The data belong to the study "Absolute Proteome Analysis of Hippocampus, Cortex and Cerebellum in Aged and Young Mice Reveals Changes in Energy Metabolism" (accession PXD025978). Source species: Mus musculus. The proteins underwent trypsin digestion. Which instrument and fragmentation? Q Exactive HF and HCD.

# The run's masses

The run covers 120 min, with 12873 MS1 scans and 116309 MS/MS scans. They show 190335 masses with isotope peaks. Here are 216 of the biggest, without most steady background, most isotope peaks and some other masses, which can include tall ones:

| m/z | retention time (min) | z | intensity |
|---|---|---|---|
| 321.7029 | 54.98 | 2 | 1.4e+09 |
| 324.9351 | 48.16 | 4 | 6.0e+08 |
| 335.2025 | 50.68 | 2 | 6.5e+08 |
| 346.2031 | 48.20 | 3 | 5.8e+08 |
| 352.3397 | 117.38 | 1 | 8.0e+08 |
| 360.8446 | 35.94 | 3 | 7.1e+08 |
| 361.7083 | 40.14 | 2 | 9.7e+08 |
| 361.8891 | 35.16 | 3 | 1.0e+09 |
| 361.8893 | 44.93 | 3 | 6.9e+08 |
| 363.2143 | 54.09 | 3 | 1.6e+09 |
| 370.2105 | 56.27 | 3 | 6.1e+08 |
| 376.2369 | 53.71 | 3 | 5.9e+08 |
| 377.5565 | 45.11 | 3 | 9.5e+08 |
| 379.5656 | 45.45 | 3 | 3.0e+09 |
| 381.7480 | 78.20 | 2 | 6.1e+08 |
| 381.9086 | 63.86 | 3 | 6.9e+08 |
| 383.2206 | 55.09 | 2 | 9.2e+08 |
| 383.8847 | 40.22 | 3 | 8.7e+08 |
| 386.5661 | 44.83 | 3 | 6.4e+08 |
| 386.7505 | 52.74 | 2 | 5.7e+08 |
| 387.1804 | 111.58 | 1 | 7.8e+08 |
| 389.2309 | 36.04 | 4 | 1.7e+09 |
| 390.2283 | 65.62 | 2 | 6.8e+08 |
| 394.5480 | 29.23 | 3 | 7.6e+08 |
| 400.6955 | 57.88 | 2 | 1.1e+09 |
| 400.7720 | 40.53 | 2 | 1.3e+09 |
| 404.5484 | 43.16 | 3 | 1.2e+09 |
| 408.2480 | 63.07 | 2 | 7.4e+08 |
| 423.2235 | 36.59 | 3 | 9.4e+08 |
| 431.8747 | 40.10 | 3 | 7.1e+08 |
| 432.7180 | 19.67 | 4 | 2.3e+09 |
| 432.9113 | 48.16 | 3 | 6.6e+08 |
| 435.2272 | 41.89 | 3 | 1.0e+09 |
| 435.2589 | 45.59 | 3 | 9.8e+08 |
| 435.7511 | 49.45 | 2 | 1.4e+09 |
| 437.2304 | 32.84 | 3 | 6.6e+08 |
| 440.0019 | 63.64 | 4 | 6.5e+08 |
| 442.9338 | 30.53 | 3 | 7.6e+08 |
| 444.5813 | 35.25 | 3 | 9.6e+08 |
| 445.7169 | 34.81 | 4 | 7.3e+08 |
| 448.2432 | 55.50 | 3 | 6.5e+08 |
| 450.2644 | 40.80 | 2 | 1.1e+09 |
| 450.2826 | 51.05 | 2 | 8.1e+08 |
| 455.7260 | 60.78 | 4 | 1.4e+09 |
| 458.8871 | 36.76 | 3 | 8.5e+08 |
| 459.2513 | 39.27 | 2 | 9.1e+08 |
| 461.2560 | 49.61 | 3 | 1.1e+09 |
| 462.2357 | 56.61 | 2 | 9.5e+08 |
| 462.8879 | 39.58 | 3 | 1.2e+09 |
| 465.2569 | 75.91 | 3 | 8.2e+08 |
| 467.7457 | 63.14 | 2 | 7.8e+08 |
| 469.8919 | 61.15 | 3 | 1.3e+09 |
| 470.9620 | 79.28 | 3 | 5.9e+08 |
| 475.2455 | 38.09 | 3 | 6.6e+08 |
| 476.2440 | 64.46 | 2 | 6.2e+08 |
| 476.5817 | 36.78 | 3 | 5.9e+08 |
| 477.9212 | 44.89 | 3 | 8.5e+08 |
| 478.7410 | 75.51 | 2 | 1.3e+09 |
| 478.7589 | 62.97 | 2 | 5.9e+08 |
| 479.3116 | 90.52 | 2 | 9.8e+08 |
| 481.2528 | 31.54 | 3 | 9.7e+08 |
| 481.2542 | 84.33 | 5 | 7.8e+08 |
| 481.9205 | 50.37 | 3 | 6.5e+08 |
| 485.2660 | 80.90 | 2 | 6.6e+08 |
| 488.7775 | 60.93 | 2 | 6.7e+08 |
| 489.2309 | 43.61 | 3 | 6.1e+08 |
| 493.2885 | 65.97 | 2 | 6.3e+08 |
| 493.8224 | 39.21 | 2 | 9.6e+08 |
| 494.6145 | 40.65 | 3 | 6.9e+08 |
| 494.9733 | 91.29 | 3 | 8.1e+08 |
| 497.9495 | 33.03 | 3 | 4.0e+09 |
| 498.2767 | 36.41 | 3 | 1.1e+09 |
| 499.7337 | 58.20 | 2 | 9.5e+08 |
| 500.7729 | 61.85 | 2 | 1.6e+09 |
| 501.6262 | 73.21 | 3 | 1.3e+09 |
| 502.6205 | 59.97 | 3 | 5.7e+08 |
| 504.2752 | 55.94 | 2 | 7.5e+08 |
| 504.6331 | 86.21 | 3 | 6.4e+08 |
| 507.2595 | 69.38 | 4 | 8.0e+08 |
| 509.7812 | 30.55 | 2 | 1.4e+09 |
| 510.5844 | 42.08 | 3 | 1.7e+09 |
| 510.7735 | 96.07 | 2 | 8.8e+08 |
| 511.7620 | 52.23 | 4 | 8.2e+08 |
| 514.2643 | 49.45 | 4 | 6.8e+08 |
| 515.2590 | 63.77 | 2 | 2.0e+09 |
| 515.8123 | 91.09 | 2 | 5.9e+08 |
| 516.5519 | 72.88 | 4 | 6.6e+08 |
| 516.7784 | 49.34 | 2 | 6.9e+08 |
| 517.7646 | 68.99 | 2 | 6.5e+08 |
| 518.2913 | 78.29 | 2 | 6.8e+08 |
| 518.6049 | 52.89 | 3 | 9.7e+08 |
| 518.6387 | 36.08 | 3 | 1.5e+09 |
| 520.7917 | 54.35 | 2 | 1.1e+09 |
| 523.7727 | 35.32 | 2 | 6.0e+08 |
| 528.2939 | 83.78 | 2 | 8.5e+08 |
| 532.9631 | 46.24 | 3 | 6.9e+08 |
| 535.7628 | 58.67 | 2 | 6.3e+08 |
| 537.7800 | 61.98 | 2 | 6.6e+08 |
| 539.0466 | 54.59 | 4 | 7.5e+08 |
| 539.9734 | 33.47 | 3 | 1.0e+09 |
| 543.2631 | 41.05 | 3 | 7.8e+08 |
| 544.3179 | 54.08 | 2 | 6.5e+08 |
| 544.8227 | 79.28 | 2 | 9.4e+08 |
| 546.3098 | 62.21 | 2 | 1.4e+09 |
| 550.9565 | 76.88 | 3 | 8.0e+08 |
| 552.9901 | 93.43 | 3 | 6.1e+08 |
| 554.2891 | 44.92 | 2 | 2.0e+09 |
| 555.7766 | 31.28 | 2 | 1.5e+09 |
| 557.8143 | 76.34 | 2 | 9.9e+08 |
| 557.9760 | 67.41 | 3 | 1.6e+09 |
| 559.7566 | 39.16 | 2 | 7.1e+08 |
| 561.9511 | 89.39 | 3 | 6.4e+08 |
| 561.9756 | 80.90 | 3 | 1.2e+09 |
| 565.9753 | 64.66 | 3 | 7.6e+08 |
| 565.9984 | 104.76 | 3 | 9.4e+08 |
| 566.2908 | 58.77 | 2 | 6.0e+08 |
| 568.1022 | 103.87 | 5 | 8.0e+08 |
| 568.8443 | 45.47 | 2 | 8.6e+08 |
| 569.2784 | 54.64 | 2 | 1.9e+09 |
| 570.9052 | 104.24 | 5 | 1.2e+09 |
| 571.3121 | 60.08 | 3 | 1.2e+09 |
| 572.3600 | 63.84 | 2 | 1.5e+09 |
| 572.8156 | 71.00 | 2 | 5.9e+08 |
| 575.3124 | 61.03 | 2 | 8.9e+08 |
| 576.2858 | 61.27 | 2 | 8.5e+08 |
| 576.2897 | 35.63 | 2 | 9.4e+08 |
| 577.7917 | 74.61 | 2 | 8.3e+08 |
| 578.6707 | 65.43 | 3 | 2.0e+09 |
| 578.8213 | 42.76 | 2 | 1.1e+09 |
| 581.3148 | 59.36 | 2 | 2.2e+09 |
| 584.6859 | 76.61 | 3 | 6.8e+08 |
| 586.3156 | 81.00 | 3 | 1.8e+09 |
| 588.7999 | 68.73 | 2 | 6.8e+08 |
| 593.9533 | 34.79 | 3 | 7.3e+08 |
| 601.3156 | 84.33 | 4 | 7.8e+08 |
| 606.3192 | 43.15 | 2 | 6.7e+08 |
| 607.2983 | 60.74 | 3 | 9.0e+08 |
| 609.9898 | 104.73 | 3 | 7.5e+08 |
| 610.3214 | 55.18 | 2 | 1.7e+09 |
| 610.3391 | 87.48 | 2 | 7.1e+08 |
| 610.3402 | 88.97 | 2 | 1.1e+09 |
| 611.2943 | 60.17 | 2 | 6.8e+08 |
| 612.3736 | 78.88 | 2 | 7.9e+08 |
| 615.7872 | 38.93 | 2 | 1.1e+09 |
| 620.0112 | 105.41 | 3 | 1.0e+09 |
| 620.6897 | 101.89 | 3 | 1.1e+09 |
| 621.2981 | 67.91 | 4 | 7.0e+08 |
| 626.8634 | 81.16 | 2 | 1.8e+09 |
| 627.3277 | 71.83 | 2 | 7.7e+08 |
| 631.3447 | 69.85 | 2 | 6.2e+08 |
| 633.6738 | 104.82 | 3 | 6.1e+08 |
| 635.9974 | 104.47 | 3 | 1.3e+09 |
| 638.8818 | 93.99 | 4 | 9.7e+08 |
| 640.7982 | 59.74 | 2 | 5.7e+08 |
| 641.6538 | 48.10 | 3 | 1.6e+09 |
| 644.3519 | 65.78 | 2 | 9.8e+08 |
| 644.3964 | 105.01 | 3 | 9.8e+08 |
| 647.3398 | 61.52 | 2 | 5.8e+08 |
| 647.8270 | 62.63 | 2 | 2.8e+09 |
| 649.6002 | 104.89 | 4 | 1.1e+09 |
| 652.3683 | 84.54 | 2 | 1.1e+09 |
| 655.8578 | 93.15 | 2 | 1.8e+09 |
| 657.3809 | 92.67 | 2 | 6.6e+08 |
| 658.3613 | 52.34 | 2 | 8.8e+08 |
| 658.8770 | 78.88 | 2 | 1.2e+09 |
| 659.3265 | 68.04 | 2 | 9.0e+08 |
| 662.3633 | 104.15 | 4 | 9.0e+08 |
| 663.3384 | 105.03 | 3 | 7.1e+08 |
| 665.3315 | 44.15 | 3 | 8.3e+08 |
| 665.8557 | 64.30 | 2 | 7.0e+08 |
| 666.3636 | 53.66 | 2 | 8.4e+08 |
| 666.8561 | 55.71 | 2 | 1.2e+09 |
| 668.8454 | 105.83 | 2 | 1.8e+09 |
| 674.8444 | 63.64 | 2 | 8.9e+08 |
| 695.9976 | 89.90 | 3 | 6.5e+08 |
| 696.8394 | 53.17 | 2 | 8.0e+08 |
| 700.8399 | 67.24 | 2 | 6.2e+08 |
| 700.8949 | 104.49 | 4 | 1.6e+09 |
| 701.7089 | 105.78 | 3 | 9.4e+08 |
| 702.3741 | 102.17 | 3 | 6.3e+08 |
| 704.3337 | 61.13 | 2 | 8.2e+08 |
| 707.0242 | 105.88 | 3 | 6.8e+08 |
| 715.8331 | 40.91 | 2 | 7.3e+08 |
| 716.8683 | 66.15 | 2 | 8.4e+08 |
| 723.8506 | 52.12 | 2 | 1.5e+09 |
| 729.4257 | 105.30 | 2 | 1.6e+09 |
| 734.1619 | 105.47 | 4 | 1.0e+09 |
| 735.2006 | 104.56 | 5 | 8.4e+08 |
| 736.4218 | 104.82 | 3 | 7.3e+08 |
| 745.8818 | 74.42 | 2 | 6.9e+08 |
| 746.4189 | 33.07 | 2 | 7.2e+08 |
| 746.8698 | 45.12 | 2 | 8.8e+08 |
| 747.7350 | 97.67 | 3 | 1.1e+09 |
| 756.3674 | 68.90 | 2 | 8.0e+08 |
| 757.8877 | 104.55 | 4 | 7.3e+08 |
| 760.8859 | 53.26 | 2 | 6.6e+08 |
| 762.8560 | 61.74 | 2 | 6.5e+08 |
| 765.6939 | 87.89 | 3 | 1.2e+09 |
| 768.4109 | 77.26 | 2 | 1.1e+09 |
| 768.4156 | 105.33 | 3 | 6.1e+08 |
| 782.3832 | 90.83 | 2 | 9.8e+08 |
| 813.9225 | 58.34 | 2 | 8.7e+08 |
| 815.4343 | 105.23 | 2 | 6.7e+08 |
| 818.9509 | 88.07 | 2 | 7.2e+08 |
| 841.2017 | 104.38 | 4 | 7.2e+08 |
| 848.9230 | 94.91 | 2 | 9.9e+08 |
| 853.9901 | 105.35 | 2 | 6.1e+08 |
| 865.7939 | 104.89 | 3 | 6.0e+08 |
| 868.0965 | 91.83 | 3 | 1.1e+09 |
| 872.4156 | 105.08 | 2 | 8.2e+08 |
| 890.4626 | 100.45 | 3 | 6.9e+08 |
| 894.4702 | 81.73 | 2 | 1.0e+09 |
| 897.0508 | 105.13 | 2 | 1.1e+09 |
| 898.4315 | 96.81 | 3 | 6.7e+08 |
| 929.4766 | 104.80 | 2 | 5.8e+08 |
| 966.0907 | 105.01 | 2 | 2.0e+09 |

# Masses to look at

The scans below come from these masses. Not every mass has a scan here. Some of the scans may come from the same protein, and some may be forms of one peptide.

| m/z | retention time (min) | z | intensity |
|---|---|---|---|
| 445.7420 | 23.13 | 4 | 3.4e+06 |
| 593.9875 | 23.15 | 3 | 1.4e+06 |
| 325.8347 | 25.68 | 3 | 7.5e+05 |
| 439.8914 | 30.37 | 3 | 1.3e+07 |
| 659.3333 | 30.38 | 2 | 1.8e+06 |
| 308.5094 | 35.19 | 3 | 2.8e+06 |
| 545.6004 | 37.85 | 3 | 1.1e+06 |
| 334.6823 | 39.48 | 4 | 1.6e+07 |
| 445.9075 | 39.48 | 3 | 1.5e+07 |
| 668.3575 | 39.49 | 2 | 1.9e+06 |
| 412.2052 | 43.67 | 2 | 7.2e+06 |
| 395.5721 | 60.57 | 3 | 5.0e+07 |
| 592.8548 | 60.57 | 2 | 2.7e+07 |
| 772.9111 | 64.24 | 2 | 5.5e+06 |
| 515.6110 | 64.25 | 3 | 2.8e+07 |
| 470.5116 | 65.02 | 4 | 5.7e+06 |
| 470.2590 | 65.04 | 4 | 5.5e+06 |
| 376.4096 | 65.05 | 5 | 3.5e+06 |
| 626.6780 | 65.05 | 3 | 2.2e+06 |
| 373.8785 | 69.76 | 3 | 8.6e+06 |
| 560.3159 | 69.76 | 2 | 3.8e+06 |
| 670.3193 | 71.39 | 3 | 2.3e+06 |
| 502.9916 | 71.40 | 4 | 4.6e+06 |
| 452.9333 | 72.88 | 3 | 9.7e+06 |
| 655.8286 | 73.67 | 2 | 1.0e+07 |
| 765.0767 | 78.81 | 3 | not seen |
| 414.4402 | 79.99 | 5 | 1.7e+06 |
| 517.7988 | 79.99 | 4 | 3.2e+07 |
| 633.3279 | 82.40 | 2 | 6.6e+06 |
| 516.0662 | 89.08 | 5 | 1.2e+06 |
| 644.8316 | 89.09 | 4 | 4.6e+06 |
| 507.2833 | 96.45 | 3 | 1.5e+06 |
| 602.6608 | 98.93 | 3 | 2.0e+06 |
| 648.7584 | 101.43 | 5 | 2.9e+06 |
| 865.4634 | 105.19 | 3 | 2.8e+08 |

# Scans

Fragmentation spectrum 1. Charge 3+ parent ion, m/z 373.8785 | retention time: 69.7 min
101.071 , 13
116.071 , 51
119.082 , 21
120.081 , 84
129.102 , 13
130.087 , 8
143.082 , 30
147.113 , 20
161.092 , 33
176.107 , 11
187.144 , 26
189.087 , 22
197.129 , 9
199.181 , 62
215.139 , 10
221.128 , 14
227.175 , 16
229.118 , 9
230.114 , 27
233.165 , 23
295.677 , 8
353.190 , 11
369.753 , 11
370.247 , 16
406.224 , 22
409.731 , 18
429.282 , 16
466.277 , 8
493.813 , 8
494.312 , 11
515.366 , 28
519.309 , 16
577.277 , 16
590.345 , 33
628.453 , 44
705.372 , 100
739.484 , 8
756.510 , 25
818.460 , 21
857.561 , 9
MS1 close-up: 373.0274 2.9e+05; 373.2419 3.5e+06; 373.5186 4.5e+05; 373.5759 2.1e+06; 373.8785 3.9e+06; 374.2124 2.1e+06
Fragment ions:
* 147.113 = y1 +K
* 406.224 = y3 +CR
* 519.309 = y4 +L
* 590.345 = y5 +A
* 295.677 = y5(2+)
* 705.372 = y6 +D
* 353.190 = y6(2+)
* 818.460 = y7 +I
* 409.731 = y7(2+)
* 466.277 = y8(2+) +L
* 189.087 = b2 +ST
* 129.102 = y1-H2O
* 130.087 = y1-NH3
* 161.092 = a2
Ranking:
1) STLIDALCRK (0.99)
Source protein: Tripeptidyl-peptidase 2 (Tpp2, Q64514)
Apparently also in the isolation window: LFTQILRVK, 3+, precursor 373.24. Ions: y4 515.366, y5 628.453, y6 756.510, y7 857.561

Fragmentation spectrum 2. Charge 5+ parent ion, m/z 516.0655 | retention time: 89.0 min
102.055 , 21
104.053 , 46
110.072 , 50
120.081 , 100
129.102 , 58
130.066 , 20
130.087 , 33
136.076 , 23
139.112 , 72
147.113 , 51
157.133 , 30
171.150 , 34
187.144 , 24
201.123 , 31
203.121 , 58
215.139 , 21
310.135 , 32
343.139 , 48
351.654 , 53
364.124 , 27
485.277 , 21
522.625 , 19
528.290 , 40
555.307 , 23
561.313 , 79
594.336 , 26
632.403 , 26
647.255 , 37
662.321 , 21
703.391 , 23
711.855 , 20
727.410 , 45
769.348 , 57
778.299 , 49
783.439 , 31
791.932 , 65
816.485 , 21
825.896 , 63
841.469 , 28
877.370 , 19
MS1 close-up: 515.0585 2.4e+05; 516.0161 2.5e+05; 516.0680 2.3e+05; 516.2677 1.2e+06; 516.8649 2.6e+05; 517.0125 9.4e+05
Fragment ions:
* 147.113 = y1 +K
* 632.403 = y6
* 727.410 = y13(2+)
* 485.277 = y13(3+)
* 791.932 = y14(2+) +E
* 528.290 = y14(3+)
* 841.469 = y15(2+) +V
* 561.313 = y15(3+)
* 594.336 = y16(3+) +V
* 129.102 = y1-H2O
* 130.087 = y1-NH3
* 201.123 = y4-NH3(2+)
* 555.307 = y10-H2O(2+)
* 364.124 = b3-H2O
* 647.255 = b5-H2O
* 778.299 = b6-H2O
* 877.370 = b7-H2O
* 102.055 = a1
* 187.144 = TL-CO internal
* 215.139 = TL internal
* 104.053 = M immonium
* 110.072 = H immonium
Ranking:
1) EDHPWMVVEGIRQTEHTLTGLK (0.90)
Source protein: Fibronectin type III and SPRY domain-containing protein 1 (Fsd1, Q7TPM6)

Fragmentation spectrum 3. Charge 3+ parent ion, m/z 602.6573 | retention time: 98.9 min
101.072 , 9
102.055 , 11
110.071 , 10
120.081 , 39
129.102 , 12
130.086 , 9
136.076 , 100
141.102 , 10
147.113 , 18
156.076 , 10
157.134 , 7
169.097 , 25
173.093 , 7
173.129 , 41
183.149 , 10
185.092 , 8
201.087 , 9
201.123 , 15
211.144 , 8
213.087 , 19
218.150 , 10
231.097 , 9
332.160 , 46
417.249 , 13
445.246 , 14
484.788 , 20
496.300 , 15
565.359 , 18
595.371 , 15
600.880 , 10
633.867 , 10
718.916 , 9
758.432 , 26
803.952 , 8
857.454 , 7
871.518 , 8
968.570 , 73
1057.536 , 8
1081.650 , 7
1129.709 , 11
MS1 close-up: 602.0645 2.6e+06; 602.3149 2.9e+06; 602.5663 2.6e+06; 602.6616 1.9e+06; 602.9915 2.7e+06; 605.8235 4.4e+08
Fragment ions:
* 156.076 = y1 +H
* 496.300 = y4 +ARL
* 595.371 = y5 +V
* 758.432 = y6 +Y
* 871.518 = y7 +L
* 968.570 = y8 +P
* 484.788 = y8(2+)
* 1081.650 = y9 +L
* 231.097 = b2 +ET
* 213.087 = b2-H2O
* 102.055 = a1
* 141.102 = PA-CO internal
* 169.097 = PA internal
* 183.149 = LP-CO internal
* 211.144 = LP internal
* 332.160 = YPA internal
* 445.246 = PAYL internal
* 110.071 = H immonium
* 136.076 = Y immonium
Ranking:
1) ETYPAYLPLYVARLH (0.99)
Source protein: Tripeptidyl-peptidase 2 (Tpp2, Q64514)

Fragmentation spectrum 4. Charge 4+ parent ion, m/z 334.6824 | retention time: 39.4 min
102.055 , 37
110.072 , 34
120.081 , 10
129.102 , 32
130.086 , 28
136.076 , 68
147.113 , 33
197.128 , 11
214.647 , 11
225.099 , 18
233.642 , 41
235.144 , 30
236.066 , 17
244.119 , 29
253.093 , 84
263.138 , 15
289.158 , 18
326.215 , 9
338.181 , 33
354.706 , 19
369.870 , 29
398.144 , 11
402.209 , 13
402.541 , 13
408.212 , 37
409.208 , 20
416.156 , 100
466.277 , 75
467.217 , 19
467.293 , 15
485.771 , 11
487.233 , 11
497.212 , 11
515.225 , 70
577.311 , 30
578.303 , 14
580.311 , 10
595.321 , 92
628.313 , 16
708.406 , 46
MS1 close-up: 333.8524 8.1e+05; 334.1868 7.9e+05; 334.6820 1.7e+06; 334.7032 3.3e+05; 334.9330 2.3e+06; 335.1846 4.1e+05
Fragment ions:
* 147.113 = y1 +K
* 466.277 = y3 +YR
* 233.642 = y3(2+)
* 595.321 = y4 +E
* 708.406 = y5 +L
* 354.706 = y5(2+)
* 485.771 = y7(2+) +YV
* 369.870 = y8(3+) +H
* 408.212 = y9(3+) +D
* 628.313 = b5
* 129.102 = y1-H2O
* 130.086 = y1-NH3
* 577.311 = y4-H2O
* 289.158 = y4-H2O(2+)
* 338.181 = a3
* 225.099 = DH-CO internal
* 235.144 = YV-CO internal
* 253.093 = DH internal
* 263.138 = YV internal
* 416.156 = DHY internal
* 515.225 = DHYV internal
* 102.055 = E immonium
* 110.072 = H immonium
* 136.076 = Y immonium
Ranking:
1) IDHYVLEYRK (0.99)
Source protein: Fibronectin type III and SPRY domain-containing protein 1 (Fsd1, Q7TPM6)

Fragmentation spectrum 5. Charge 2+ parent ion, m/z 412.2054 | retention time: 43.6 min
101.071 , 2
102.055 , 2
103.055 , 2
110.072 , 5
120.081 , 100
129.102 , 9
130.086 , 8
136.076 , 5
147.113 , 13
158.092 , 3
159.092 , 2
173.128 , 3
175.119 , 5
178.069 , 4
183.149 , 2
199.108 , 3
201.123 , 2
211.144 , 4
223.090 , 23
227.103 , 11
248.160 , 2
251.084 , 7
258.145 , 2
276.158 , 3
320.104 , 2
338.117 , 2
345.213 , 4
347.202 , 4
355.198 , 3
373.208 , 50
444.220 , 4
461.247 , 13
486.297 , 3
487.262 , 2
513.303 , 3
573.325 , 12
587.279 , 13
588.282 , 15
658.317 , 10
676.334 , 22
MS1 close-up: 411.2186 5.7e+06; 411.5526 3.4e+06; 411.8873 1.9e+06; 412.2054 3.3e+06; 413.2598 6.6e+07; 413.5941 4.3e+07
Fragment ions:
* 147.113 = y1 +K
* 276.158 = y2 +E
* 373.208 = y3 +P
* 486.297 = y4 +L
* 573.325 = y5 +S
* 676.334 = y6 +C
* 251.084 = b2 +FC
* 338.117 = b3 +S
* 129.102 = y1-H2O
* 130.086 = y1-NH3
* 258.145 = y2-H2O
* 355.198 = y3-H2O
* 658.317 = y6-H2O
* 320.104 = b3-H2O
* 223.090 = a2
* 173.128 = SL-CO internal
* 183.149 = LP-CO internal
* 199.108 = PE-CO internal
* 201.123 = SL internal
* 211.144 = LP internal
* 227.103 = PE internal
* 102.055 = E immonium
* 120.081 = F immonium
Ranking:
1) FCSLPEK (0.99)
Source protein: Tripeptidyl-peptidase 2 (Tpp2, Q64514)

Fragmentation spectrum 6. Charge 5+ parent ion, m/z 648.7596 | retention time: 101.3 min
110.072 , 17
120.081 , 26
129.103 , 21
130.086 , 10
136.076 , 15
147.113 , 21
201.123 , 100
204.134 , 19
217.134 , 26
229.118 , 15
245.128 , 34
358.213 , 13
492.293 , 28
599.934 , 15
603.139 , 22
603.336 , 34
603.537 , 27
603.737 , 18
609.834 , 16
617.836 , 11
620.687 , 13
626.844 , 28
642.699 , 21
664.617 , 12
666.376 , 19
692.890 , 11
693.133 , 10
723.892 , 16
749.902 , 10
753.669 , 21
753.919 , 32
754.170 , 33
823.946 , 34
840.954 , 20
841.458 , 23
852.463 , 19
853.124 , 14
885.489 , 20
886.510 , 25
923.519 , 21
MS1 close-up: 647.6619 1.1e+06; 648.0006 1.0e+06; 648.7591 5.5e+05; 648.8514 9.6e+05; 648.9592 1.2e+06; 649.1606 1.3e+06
Fragment ions:
* 147.113 = y1 +K
* 204.134 = y2 +G
* 609.834 = y11(2+)
* 666.376 = y12(2+) +I
* 723.892 = y13(2+) +D
* 823.946 = y15(2+) +SL
* 852.463 = y23(3+)
* 885.489 = y24(3+) +V
* 603.139 = y27(5+) +PFI
* 229.118 = b2 +DL
* 840.954 = b15(2+)
* 129.103 = y1-H2O
* 130.086 = y1-NH3
* 201.123 = a2
* 358.213 = LPF internal
* 110.072 = H immonium
* 120.081 = F immonium
* 603.336 = y27(5+) M+1
* 603.537 = y27(5+) M+2
* 603.737 = y27(5+) M+3
* 841.458 = b15(2+) M+1
Ranking:
1) DLPFIVSHRLSNTLSLDIHENHSLALLGK (0.90)
Source protein: Tripeptidyl-peptidase 2 (Tpp2, Q64514)

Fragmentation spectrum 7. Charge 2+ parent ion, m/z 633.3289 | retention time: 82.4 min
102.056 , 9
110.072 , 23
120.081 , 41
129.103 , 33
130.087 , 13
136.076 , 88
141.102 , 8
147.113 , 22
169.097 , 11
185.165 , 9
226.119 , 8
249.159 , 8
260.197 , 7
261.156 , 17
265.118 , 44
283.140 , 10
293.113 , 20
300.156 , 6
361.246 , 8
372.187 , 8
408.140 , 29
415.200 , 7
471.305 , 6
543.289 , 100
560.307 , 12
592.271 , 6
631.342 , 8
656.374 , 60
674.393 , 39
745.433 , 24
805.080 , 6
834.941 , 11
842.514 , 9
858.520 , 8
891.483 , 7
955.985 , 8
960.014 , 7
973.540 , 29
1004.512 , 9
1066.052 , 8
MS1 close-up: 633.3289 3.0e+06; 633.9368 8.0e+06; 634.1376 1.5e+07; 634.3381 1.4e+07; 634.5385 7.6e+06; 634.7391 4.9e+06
Fragment ions:
* 147.113 = y1 +K
* 260.197 = y2 +L
* 361.246 = y3 +T
* 674.393 = y6 +PCI
* 745.433 = y7 +A
* 858.520 = y8 +L
* 973.540 = y9 +D
* 293.113 = b2 +YE
* 408.140 = b3 +D
* 129.103 = y1-H2O
* 130.087 = y1-NH3
* 560.307 = y5-NH3
* 656.374 = y6-H2O
* 543.289 = y10-NH3(2+)
* 265.118 = a2
* 141.102 = AP-CO internal
* 169.097 = AP internal
* 300.156 = DLA internal
* 415.200 = PCIT internal
* 102.056 = E immonium
* 136.076 = Y immonium
Ranking:
1) YEDLAPCITLK (0.99)
Source protein: Tripeptidyl-peptidase 2 (Tpp2, Q64514)

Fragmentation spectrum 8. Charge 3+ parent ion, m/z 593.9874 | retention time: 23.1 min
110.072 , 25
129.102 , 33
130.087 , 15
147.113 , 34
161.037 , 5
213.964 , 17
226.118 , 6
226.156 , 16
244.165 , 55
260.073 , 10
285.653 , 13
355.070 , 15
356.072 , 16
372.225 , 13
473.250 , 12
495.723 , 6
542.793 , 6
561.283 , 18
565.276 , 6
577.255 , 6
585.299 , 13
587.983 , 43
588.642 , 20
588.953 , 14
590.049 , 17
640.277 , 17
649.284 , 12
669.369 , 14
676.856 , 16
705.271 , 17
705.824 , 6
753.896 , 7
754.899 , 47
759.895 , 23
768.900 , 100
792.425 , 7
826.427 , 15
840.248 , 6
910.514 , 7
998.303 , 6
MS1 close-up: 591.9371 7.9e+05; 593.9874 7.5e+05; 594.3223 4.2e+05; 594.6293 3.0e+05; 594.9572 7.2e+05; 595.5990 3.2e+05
Fragment ions:
* 147.113 = y1 +K
* 244.165 = y2 +P
* 910.514 = y9
* 473.250 = b5
* 285.653 = b6(2+) +P
* 669.369 = b7 +V
* 676.856 = b14(2+)
* 768.900 = b16(2+) +PS
* 129.102 = y1-H2O
* 130.087 = y1-NH3
* 226.156 = y2-H2O
* 759.895 = b16-H2O(2+)
* 587.983 = prec-H2O(3+)
Ranking:
1) GRTASPVNSPARGTPSPK (0.90)
Source protein: Fibronectin type III and SPRY domain-containing protein 1 (Fsd1, Q7TPM6)

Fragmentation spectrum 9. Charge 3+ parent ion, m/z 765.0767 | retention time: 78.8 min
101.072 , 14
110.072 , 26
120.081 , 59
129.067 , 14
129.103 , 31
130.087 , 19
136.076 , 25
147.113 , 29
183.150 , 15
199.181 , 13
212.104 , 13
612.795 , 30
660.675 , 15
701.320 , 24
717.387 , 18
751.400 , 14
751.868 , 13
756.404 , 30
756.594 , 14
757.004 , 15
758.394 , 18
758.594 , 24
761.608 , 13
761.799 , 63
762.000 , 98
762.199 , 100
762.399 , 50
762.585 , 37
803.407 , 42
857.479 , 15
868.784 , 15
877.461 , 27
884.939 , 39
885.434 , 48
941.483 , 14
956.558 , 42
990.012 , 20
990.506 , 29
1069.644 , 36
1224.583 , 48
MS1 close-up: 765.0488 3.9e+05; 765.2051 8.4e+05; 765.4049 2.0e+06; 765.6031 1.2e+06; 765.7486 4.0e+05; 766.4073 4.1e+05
Fragment ions:
* 147.113 = y1 +K
* 877.461 = y7
* 1224.583 = y10 +PCF
* 612.795 = y10(2+)
* 857.479 = b9
* 956.558 = b10 +V
* 1069.644 = b11 +I
* 129.103 = y1-H2O
* 130.087 = y1-NH3
* 762.399 = y6-H2O
* 101.072 = Q immonium
* 120.081 = F immonium
* 136.076 = Y immonium
Ranking:
1) IASASRVTAVIPCFPYARQDK (0.90)
Source protein: Ribose-phosphate pyrophosphokinase 1 (Prps1, Q9D7G0)

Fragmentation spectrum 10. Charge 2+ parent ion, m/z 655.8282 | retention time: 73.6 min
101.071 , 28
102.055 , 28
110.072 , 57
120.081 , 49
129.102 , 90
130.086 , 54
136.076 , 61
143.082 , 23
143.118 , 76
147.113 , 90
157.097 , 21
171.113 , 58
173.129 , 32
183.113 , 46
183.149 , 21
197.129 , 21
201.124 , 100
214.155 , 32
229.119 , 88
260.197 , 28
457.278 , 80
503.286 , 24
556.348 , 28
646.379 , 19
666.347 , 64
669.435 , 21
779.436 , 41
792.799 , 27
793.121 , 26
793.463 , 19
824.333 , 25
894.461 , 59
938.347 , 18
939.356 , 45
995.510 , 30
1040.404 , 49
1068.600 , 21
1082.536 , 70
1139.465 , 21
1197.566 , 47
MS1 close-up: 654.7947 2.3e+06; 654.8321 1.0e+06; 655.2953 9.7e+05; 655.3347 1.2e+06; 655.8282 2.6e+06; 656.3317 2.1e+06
Fragment ions:
* 147.113 = y1 +K
* 260.197 = y2 +L
* 503.286 = y4 +NE
* 666.347 = y5 +Y
* 779.436 = y6 +I
* 894.461 = y7 +D
* 995.510 = y8 +T
* 1082.536 = y9 +S
* 1197.566 = y10 +D
* 229.119 = b2 +LD
* 129.102 = y1-H2O
* 130.086 = y1-NH3
* 201.124 = a2
* 102.055 = E immonium
* 136.076 = Y immonium
Ranking:
1) LDSTDIYNELK (0.99)
Source protein: Tripeptidyl-peptidase 2 (Tpp2, Q64514)

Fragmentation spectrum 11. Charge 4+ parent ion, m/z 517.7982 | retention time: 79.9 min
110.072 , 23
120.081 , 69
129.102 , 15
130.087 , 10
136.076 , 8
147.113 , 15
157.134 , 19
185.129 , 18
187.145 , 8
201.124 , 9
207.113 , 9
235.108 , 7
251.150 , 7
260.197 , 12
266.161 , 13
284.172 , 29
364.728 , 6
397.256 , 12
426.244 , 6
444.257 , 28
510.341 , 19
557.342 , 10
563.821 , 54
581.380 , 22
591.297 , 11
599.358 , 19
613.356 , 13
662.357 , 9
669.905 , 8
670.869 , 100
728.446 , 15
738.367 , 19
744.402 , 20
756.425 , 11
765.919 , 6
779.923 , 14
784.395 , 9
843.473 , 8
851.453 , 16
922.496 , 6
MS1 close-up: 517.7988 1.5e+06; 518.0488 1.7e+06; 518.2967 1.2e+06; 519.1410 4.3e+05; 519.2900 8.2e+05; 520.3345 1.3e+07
Fragment ions:
* 147.113 = y1 +K
* 284.172 = y2 +H
* 397.256 = y3 +I
* 510.341 = y4 +L
* 581.380 = y5 +A
* 728.446 = y6 +F
* 364.728 = y6(2+)
* 843.473 = y7 +D
* 756.425 = y13(2+)
* 444.257 = b4
* 557.342 = b5 +I
* 563.821 = b10(2+)
* 613.356 = b11(2+) +V
* 670.869 = b12(2+) +D
* 744.402 = b13(2+) +F
* 779.923 = b14(2+) +A
* 129.102 = y1-H2O
* 130.087 = y1-NH3
* 266.161 = y2-H2O
* 120.081 = b2-NH3(2+)
* 426.244 = b4-H2O
* 662.357 = b12-NH3(2+)
* 157.134 = IA-CO internal
* 185.129 = IA internal
* 201.124 = VT internal
* 251.150 = IH internal
* 110.072 = H immonium
Ranking:
1) RVTSIADRLNVDFALIHK (0.99)
Source protein: Ribose-phosphate pyrophosphokinase 1 (Prps1, Q9D7G0)

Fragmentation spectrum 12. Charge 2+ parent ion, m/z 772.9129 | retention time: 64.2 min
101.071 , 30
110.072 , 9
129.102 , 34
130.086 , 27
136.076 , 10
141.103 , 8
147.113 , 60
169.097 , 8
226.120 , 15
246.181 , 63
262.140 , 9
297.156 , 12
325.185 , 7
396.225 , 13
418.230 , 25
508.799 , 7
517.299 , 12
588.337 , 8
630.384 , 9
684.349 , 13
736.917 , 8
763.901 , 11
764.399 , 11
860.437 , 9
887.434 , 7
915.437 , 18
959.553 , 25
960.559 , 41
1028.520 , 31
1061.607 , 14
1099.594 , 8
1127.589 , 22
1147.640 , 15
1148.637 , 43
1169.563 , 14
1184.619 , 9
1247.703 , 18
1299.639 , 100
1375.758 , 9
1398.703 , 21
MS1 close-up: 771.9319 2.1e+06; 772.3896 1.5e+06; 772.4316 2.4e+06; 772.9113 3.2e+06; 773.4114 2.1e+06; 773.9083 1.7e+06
Fragment ions:
* 147.113 = y1 +K
* 246.181 = y2 +V
* 418.230 = y4 +GD
* 517.299 = y5 +V
* 630.384 = y6 +L
* 508.799 = y9(2+) +RMV
* 915.437 = b8
* 1028.520 = b9 +L
* 1127.589 = b10 +V
* 1184.619 = b11 +G
* 1299.639 = b12 +D
* 1398.703 = b13 +V
* 129.102 = y1-H2O
* 130.086 = y1-NH3
* 1099.594 = a10
* 763.901 = prec-H2O(2+)
* 764.399 = prec-NH3(2+)
Ranking:
1) ANEVDRMVLVGDVK (0.99)
Source protein: Ribose-phosphate pyrophosphokinase 1 (Prps1, Q9D7G0) (or a close relative)

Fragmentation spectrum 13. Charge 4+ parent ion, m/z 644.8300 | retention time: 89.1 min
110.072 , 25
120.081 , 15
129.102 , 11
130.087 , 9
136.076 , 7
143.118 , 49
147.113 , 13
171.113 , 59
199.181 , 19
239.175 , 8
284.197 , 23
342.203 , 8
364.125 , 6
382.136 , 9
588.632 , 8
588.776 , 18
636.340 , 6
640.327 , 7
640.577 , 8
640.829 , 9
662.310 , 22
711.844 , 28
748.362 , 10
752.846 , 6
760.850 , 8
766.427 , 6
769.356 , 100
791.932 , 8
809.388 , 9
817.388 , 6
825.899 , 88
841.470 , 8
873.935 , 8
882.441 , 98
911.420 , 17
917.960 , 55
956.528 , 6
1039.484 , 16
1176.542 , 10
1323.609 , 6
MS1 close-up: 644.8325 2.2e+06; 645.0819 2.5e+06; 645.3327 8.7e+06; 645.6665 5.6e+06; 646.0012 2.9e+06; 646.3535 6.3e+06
The same neutral mass as scan 2, at another charge and at about the same time. The peaks in common include that scan's y1, y14(2+) and y15(2+).
Fragment ions:
* 147.113 = y1 +K
* 791.932 = y14(2+)
* 841.470 = y15(2+) +V
* 956.528 = y17(2+) +MV
* 382.136 = b3 +EDH
* 129.102 = y1-H2O
* 130.087 = y1-NH3
* 364.125 = b3-H2O
* 640.327 = prec-H2O(4+)
* 640.577 = prec-NH3(4+)
* 110.072 = H immonium
* 640.829 = prec-NH3(4+) M+1
Ranking:
1) EDHPWMVVEGIRQTEHTLTGLK (0.60)
Source protein: Fibronectin type III and SPRY domain-containing protein 1 (Fsd1, Q7TPM6), if the peptide is right

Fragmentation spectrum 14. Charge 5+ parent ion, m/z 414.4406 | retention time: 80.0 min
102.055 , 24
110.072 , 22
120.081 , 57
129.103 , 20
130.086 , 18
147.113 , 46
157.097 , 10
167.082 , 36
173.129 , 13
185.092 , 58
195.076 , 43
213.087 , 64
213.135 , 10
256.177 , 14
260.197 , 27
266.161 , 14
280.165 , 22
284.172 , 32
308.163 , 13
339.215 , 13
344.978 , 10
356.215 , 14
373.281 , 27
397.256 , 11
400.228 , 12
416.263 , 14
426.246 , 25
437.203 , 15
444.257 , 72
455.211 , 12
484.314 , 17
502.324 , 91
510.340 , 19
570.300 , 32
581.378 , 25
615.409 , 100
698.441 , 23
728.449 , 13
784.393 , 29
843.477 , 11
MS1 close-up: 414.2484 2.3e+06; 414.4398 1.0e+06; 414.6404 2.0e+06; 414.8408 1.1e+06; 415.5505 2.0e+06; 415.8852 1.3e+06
Same neutral mass as scan 11, in a different charge state and at about the same time. The peaks in common include scan 11's b4, y1, y2, y3, y4, y5, y6 and y7.
Fragment ions:
* 147.113 = y1 +K
* 284.172 = y2 +H
* 397.256 = y3 +I
* 510.340 = y4 +L
* 581.378 = y5 +A
* 728.449 = y6 +F
* 843.477 = y7 +D
* 256.177 = b2 +RV
* 444.257 = b4 +TS
* 129.103 = y1-H2O
* 130.086 = y1-NH3
* 266.161 = y2-H2O
* 356.215 = y6-NH3(2+)
* 120.081 = b2-NH3(2+)
* 339.215 = b3-H2O
* 426.246 = b4-H2O
* 416.263 = a4
* 110.072 = H immonium
Ranking:
1) RVTSIADRLNVDFALIHK (0.99)
Source protein: Ribose-phosphate pyrophosphokinase 1 (Prps1, Q9D7G0)

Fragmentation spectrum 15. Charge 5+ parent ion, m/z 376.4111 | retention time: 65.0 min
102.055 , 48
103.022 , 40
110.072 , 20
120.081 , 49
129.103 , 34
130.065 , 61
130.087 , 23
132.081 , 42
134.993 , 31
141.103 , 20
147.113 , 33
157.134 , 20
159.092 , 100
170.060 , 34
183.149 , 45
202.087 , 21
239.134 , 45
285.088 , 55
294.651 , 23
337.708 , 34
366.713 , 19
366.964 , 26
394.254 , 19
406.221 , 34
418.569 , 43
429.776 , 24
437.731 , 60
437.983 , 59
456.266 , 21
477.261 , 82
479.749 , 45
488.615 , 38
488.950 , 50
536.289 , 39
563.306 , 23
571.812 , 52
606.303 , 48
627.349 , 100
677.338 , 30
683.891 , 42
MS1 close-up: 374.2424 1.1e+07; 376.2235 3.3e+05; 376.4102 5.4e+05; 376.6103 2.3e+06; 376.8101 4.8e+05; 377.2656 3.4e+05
Fragment ions:
* 147.113 = y1 +K
* 406.221 = y3 +CR
* 477.261 = y4 +A
* 239.134 = y4(2+)
* 606.303 = y5 +E
* 677.338 = y6 +A
* 627.349 = y11(2+)
* 418.569 = y11(3+)
* 683.891 = y12(2+) +I
* 456.266 = y12(3+)
* 488.615 = y13(3+) +P
* 129.103 = y1-H2O
* 130.087 = y1-NH3
* 294.651 = y5-H2O(2+)
* 536.289 = b9-NH3(2+)
* 102.055 = E immonium
* 110.072 = H immonium
* 159.092 = W immonium
* 488.950 = y13(3+) M+1
Ranking:
1) IWDPIHRVALAEACRK (0.99)
Source protein: Tripeptidyl-peptidase 2 (Tpp2, Q64514)

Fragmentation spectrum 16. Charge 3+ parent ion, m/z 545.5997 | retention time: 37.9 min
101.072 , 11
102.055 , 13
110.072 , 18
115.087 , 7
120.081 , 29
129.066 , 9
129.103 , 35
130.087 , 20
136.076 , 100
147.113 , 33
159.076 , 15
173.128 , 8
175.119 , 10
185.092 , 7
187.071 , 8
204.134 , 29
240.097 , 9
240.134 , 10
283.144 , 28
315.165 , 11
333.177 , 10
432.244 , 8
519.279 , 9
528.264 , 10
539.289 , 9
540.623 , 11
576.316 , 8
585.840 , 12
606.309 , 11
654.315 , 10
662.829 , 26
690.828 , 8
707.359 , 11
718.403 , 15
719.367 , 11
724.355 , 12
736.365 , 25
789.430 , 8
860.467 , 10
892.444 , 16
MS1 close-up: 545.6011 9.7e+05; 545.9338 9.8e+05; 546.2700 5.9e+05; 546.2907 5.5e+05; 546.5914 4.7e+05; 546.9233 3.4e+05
Fragment ions:
* 147.113 = y1 +K
* 204.134 = y2 +G
* 333.177 = y3 +E
* 432.244 = y4 +V
* 519.279 = y5 +S
* 606.309 = y6 +S
* 707.359 = y7 +T
* 662.829 = y12(2+)
* 736.365 = y13(2+) +F
* 129.103 = y1-H2O
* 130.087 = y1-NH3
* 315.165 = y3-H2O
* 654.315 = y12-NH3(2+)
* 283.144 = a2
* 159.076 = EG-CO internal
* 187.071 = EG internal
* 101.072 = Q immonium
* 102.055 = E immonium
* 120.081 = F immonium
* 136.076 = Y immonium
Ranking:
1) YFQRMTTTSSVEGK (0.99)
Source protein: Dihydrofolate reductase (Dhfr, P00375)

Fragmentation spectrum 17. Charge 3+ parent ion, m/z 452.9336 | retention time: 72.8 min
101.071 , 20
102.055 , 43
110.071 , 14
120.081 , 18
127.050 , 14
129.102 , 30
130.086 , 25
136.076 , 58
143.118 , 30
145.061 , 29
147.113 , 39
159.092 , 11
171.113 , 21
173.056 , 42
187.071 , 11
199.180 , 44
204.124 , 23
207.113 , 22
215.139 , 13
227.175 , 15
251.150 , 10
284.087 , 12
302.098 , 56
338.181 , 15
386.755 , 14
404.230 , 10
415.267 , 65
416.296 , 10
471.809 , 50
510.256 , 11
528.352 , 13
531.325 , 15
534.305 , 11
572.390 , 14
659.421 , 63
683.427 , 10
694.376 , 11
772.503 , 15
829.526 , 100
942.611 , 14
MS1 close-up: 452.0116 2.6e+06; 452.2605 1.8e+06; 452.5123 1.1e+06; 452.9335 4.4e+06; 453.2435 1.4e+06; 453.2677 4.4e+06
Fragment ions:
* 147.113 = y1 +K
* 572.390 = y5
* 659.421 = y6 +S
* 772.503 = y7 +L
* 386.755 = y7(2+)
* 829.526 = y8 +G
* 415.267 = y8(2+)
* 942.611 = y9 +I
* 471.809 = y9(2+)
* 528.352 = y10(2+) +I
* 173.056 = b2 +DG
* 302.098 = b3 +E
* 129.102 = y1-H2O
* 130.086 = y1-NH3
* 284.087 = b3-H2O
* 510.256 = b5-H2O
* 145.061 = a2
* 143.118 = IG-CO internal
* 171.113 = IG internal
* 187.071 = GE internal
* 199.180 = II-CO internal
* 227.175 = II internal
* 102.055 = E immonium
Ranking:
1) DGEIIGLSGRVLK (0.99)
Source protein: Tripeptidyl-peptidase 2 (Tpp2, Q64514)

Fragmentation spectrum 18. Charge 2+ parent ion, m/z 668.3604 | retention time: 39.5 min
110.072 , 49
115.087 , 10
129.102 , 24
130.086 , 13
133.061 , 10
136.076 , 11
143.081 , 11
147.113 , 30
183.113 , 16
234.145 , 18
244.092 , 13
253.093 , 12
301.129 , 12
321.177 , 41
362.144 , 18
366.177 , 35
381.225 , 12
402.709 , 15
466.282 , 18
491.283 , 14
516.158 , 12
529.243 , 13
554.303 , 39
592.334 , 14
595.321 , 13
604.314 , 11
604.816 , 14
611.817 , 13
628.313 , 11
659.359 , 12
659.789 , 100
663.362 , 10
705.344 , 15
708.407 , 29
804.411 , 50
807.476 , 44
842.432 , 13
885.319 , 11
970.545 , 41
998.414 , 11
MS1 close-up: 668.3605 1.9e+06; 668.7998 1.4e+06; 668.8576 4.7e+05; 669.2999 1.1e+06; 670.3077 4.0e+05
Same neutral mass as scan 4, in a different charge state and at about the same time. Recurring here: that scan's b5, y1, y3, y4 and y5.
Fragment ions:
* 147.113 = y1 +K
* 466.282 = y3 +YR
* 595.321 = y4 +E
* 708.407 = y5 +L
* 807.476 = y6 +V
* 970.545 = y7 +Y
* 554.303 = y8(2+) +H
* 611.817 = y9(2+) +D
* 366.177 = b3 +IDH
* 529.243 = b4 +Y
* 628.313 = b5 +V
* 129.102 = y1-H2O
* 130.086 = y1-NH3
* 659.359 = prec-H2O(2+)
* 253.093 = DH internal
* 301.129 = HY internal
* 110.072 = H immonium
* 136.076 = Y immonium
Ranking:
1) IDHYVLEYRK (0.99)
Source protein: Fibronectin type III and SPRY domain-containing protein 1 (Fsd1, Q7TPM6)

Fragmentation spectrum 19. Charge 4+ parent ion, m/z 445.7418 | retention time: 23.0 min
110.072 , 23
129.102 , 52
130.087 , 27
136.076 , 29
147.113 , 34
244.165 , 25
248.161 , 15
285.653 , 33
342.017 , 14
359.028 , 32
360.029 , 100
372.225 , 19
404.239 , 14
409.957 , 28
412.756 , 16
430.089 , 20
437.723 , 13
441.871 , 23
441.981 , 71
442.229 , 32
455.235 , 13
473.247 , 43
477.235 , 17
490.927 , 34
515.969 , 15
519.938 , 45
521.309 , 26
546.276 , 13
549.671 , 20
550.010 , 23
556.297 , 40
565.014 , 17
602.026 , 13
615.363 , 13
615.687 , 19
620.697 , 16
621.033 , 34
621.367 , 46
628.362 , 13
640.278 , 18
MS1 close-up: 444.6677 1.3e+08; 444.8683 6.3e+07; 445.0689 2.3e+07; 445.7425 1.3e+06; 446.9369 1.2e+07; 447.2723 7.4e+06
The same neutral mass as scan 8, in a different charge state and at about the same time. The peaks in common include scan 8's b5, b6(2+), y1 and y2.
Fragment ions:
* 147.113 = y1 +K
* 244.165 = y2 +P
* 556.297 = y11(2+)
* 473.247 = b5
* 285.653 = b6(2+) +P
* 129.102 = y1-H2O
* 130.087 = y1-NH3
* 455.235 = b5-H2O
Ranking:
1) GRTASPVNSPARGTPSPK (0.90)
Source protein: Fibronectin type III and SPRY domain-containing protein 1 (Fsd1, Q7TPM6)

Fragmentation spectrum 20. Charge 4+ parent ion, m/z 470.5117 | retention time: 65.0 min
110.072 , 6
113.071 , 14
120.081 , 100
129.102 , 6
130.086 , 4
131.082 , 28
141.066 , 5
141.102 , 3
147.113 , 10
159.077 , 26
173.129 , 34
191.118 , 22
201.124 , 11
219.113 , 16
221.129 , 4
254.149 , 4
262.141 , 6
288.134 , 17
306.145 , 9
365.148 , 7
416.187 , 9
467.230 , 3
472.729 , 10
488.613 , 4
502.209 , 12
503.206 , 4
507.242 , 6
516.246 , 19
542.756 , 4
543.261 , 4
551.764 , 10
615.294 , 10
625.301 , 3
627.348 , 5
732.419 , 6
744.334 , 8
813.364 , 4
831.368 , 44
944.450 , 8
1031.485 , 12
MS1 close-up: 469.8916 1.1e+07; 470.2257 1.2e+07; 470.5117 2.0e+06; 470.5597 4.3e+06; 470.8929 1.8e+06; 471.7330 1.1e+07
Fragment ions:
* 147.113 = y1 +K
* 627.348 = y11(2+)
* 732.419 = y13(2+) +PI
* 488.613 = y13(3+)
* 129.102 = y1-H2O
* 130.086 = y1-NH3
* 110.072 = H immonium
Ranking:
1) IWDPIHRVALAEACRK as its M+1 isotope (0.60)
Source protein: Tripeptidyl-peptidase 2 (Tpp2, Q64514), if the peptide is right

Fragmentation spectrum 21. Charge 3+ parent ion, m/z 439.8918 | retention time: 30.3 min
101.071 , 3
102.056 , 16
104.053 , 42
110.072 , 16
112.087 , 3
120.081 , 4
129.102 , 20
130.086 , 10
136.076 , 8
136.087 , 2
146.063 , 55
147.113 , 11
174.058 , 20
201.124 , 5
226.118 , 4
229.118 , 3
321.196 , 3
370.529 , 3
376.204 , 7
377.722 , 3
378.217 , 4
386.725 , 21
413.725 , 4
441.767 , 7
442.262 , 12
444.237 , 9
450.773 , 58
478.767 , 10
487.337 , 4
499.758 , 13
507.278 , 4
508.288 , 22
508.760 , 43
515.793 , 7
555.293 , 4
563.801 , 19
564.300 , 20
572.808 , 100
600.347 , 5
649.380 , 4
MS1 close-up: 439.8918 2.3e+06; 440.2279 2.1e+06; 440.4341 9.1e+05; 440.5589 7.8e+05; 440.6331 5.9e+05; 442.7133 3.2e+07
Fragment ions:
* 147.113 = y1 +K
* 487.337 = y4 +ALR
* 450.773 = y7(2+) +QRE
* 508.288 = y8(2+) +D
* 572.808 = y9(2+) +E
* 174.058 = b1 +[Acetyl]-M
* 129.102 = y1-H2O
* 130.086 = y1-NH3
* 441.767 = y7-H2O(2+)
* 442.262 = y7-NH3(2+)
* 563.801 = y9-H2O(2+)
* 564.300 = y9-NH3(2+)
* 146.063 = a1
* 101.071 = Q immonium
* 102.056 = E immonium
* 104.053 = M immonium
* 112.087 = R-NH3 immonium
Ranking:
1) [Acetyl]-MEDQREALRK (0.99)
Source protein: Fibronectin type III and SPRY domain-containing protein 1 (Fsd1, Q7TPM6)

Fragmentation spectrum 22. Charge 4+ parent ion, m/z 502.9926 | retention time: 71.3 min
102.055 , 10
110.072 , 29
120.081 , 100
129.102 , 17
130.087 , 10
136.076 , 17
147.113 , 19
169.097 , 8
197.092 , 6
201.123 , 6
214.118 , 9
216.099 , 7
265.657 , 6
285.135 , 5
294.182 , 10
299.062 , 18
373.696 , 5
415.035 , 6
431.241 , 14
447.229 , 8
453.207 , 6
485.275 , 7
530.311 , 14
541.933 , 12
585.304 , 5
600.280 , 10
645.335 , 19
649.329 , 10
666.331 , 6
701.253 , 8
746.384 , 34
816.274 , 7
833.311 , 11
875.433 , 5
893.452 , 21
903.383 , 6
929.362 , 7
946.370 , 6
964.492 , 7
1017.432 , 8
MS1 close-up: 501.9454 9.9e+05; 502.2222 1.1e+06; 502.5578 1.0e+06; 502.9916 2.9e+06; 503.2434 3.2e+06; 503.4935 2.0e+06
Fragment ions:
* 147.113 = y1 +K
* 294.182 = y2 +F
* 431.241 = y3 +H
* 530.311 = y4 +V
* 265.657 = y4(2+)
* 645.335 = y5 +D
* 746.384 = y6 +T
* 373.696 = y6(2+)
* 893.452 = y7 +F
* 447.229 = y7(2+)
* 964.492 = y8 +A
* 214.118 = b2 +VN
* 129.102 = y1-H2O
* 130.087 = y1-NH3
* 875.433 = y7-H2O
* 197.092 = b2-NH3
* 285.135 = HF internal
* 453.207 = TDVH internal
* 102.055 = E immonium
* 110.072 = H immonium
* 120.081 = F immonium
* 136.076 = Y immonium
Ranking:
1) VNESSHYDLAFTDVHFK (0.99)
Source protein: Tripeptidyl-peptidase 2 (Tpp2, Q64514)

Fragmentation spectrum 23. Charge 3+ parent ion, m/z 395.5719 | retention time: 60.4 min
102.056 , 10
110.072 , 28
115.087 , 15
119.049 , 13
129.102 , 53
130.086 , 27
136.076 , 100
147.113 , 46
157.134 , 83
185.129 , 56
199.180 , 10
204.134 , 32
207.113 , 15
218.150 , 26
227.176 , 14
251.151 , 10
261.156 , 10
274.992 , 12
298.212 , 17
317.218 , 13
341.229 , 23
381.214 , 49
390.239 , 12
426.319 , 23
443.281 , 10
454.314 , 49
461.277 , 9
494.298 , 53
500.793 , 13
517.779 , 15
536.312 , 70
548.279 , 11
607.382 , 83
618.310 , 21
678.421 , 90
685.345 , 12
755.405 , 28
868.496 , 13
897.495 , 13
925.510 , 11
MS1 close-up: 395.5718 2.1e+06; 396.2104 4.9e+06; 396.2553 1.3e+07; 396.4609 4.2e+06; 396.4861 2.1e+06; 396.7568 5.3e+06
Fragment ions:
* 147.113 = y1 +K
* 204.134 = y2 +G
* 317.218 = y3 +L
* 443.281 = y8(2+)
* 500.793 = y9(2+) +D
* 536.312 = y10(2+) +A
* 185.129 = b2 +IA
* 868.496 = b8
* 129.102 = y1-H2O
* 130.086 = y1-NH3
* 157.134 = a2
* 102.056 = E immonium
Ranking:
1) IADRLGLELGK (0.95)
Source protein: Ribose-phosphate pyrophosphokinase 1 (Prps1, Q9D7G0)

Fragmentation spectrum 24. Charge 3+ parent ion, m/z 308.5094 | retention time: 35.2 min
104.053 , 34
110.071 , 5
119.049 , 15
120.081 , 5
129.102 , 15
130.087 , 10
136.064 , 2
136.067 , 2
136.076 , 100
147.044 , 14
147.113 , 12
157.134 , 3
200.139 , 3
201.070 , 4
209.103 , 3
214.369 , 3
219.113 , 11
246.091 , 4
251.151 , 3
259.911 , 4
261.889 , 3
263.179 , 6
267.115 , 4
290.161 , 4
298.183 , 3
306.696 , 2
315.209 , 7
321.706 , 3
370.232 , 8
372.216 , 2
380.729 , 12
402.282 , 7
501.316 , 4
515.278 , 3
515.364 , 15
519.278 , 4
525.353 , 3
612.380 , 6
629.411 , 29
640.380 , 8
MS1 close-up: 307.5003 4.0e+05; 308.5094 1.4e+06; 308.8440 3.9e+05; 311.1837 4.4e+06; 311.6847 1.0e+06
Fragment ions:
* 147.113 = y1 +K
* 402.282 = y3 +RV
* 515.364 = y4 +I
* 629.411 = y5 +N
* 315.209 = y5(2+)
* 380.729 = y6(2+) +M
* 129.102 = y1-H2O
* 130.087 = y1-NH3
* 612.380 = y5-NH3
* 306.696 = y5-NH3(2+)
* 372.216 = y6-NH3(2+)
* 267.115 = a2
* 246.091 = MN internal
* 515.278 = MNIR internal
* 104.053 = M immonium
* 136.076 = Y immonium
Ranking:
1) YMNIRVK (0.99)
Source protein: Fibronectin type III and SPRY domain-containing protein 1 (Fsd1, Q7TPM6)

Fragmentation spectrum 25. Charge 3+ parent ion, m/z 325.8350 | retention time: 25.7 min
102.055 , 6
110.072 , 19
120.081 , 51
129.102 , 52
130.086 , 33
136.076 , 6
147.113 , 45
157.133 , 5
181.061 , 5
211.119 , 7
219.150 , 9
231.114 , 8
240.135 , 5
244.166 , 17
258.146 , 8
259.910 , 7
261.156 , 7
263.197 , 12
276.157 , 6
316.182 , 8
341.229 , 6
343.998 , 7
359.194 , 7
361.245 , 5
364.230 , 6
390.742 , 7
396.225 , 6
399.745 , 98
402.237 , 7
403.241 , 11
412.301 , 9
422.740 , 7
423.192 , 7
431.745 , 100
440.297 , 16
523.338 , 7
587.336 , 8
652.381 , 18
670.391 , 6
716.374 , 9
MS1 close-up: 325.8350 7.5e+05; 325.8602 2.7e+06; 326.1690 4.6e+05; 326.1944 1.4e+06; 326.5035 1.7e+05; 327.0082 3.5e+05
Fragment ions:
* 147.113 = y1 +K
* 361.245 = y3 +TL
* 129.102 = y1-H2O
* 130.086 = y1-NH3
* 110.072 = H immonium
* 120.081 = F immonium
Ranking:
1) QDSFHTLK (0.85)
Source protein: Ras-related protein Rab-31 (Rab31, Q921E2)

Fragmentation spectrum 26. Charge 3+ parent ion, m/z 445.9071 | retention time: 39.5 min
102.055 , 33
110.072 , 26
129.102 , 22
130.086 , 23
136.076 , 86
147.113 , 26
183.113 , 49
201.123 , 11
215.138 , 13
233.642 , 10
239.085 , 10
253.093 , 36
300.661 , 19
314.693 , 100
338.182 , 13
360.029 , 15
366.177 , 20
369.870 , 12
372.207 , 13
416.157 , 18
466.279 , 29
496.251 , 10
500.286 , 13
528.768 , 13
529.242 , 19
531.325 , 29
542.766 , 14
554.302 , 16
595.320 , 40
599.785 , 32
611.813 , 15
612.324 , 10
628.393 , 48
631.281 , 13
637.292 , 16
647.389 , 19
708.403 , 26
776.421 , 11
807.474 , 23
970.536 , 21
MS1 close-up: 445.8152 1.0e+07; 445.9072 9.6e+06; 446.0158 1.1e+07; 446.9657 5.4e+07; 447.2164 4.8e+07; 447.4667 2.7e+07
The same neutral mass as scan 4, in a different charge state and at about the same time. Recurring here: that scan's y1, y3, y3(2+), y4, y5 and y8(3+).
Fragment ions:
* 147.113 = y1 +K
* 466.279 = y3 +YR
* 233.642 = y3(2+)
* 595.320 = y4 +E
* 708.403 = y5 +L
* 807.474 = y6 +V
* 970.536 = y7 +Y
* 554.302 = y8(2+) +H
* 369.870 = y8(3+)
* 611.813 = y9(2+) +D
* 366.177 = b3 +IDH
* 529.242 = b4 +Y
* 129.102 = y1-H2O
* 130.086 = y1-NH3
* 201.123 = a2
* 338.182 = a3
* 253.093 = DH internal
* 416.157 = DHY internal
* 102.055 = E immonium
* 110.072 = H immonium
* 136.076 = Y immonium
Ranking:
1) IDHYVLEYRK (0.99)
Source protein: Fibronectin type III and SPRY domain-containing protein 1 (Fsd1, Q7TPM6)

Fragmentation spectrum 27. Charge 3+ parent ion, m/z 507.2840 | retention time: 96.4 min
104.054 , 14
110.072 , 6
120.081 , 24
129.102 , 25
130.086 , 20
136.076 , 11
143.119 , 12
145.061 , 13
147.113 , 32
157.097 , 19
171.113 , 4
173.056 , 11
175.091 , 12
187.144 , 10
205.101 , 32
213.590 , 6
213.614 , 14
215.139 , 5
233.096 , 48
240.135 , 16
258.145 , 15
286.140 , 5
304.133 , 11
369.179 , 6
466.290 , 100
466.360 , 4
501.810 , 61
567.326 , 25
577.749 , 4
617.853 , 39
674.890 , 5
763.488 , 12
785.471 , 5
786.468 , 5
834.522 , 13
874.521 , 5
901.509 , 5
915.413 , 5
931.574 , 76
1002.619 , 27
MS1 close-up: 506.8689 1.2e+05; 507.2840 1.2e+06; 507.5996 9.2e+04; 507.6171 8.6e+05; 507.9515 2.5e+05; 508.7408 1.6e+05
Fragment ions:
* 147.113 = y1 +K
* 763.488 = y6
* 834.522 = y7 +A
* 931.574 = y8 +P
* 466.290 = y8(2+)
* 1002.619 = y9 +A
* 501.810 = y9(2+)
* 567.326 = y10(2+) +M
* 617.853 = y11(2+) +T
* 173.056 = b2 +DG
* 286.140 = b3 +I
* 129.102 = y1-H2O
* 130.086 = y1-NH3
* 369.179 = b4-H2O
* 145.061 = a2
* 258.145 = a3
* 143.119 = GI-CO internal
* 171.113 = GI internal
* 187.144 = IT-CO internal
* 205.101 = TM-CO internal
* 215.139 = IT internal
* 233.096 = TM internal
* 240.135 = APA internal
* 304.133 = TMA internal
* 104.054 = M immonium
* 120.081 = F immonium
Ranking:
1) DGITMAPAFRLSLK (0.99)
Source protein: Fibronectin type III and SPRY domain-containing protein 1 (Fsd1, Q7TPM6)

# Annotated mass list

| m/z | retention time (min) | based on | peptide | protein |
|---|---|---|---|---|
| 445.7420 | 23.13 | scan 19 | GRTASPVNSPARGTPSPK | Fsd1 |
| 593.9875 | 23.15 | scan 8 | GRTASPVNSPARGTPSPK | Fsd1 |
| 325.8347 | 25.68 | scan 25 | QDSFHTLK | Rab31 |
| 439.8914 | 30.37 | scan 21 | [Acetyl]-MEDQREALRK | Fsd1 |
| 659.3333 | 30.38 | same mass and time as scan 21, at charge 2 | [Acetyl]-MEDQREALRK | Fsd1 |
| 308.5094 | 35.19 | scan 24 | YMNIRVK | Fsd1 |
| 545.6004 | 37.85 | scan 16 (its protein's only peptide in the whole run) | YFQRMTTTSSVEGK | Dhfr (rests on one peptide) |
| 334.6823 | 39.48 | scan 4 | IDHYVLEYRK | Fsd1 |
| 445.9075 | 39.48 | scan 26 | IDHYVLEYRK | Fsd1 |
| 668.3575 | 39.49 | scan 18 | IDHYVLEYRK | Fsd1 |
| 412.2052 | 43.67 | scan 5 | FCSLPEK | Tpp2 |
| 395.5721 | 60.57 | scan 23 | IADRLGLELGK | Prps1 |
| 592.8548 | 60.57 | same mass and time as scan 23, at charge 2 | IADRLGLELGK | Prps1 |
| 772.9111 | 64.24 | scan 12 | ANEVDRMVLVGDVK | Prps1 (or a close relative) |
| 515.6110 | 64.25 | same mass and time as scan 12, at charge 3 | ANEVDRMVLVGDVK | Prps1 (or a close relative) |
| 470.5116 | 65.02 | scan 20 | IWDPIHRVALAEACRK as its M+1 isotope (uncertain) | Tpp2, if the peptide is right |
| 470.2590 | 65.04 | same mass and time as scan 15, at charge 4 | IWDPIHRVALAEACRK | Tpp2 |
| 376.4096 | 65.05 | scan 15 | IWDPIHRVALAEACRK | Tpp2 |
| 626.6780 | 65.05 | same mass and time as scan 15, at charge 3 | IWDPIHRVALAEACRK | Tpp2 |
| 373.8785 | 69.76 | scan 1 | STLIDALCRK | Tpp2 |
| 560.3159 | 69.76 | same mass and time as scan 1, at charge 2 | STLIDALCRK | Tpp2 |
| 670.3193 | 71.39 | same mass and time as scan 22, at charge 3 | VNESSHYDLAFTDVHFK | Tpp2 |
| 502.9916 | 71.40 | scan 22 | VNESSHYDLAFTDVHFK | Tpp2 |
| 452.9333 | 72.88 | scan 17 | DGEIIGLSGRVLK | Tpp2 |
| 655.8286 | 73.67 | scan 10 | LDSTDIYNELK | Tpp2 |
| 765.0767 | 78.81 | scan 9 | IASASRVTAVIPCFPYARQDK | Prps1 |
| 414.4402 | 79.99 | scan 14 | RVTSIADRLNVDFALIHK | Prps1 |
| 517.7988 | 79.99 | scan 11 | RVTSIADRLNVDFALIHK | Prps1 |
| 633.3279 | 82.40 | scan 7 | YEDLAPCITLK | Tpp2 |
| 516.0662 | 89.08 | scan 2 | EDHPWMVVEGIRQTEHTLTGLK | Fsd1 |
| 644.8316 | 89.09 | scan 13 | EDHPWMVVEGIRQTEHTLTGLK (uncertain) | Fsd1, if the peptide is right |
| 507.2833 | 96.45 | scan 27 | DGITMAPAFRLSLK | Fsd1 |
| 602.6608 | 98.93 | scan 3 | ETYPAYLPLYVARLH | Tpp2 |
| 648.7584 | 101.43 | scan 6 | DLPFIVSHRLSNTLSLDIHENHSLALLGK | Tpp2 |
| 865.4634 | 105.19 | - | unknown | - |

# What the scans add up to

- Scans 1, 3, 5, 6, 7, 10, 15, 17 and 22: 9 peptides of Tripeptidyl-peptidase 2 (Tpp2, Q64514). These scans cover residues 86-98, 137-152, 639-655, 709-715, 781-791, 905-933, 1049-1074 and 1131-1140 of its 1262 residues. Scan 20 may belong here too.
- Scans 2, 4, 8, 18, 19, 21, 24, 26 and 27: 6 peptides of Fibronectin type III and SPRY domain-containing protein 1 (Fsd1, Q7TPM6). These scans cover residues 1-10, 122-135, 195-204, 215-236, 241-247 and 309-326 of its 496 residues. Scan 13 may belong here too.
- Scans 9, 11, 12, 14 and 23: 4 peptides of Ribose-phosphate pyrophosphokinase 1 (Prps1, Q9D7G0). These scans cover residues 19-29, 79-99, 177-194 and 199-212 of its 318 residues. 1 of the peptides could also come from a close relative.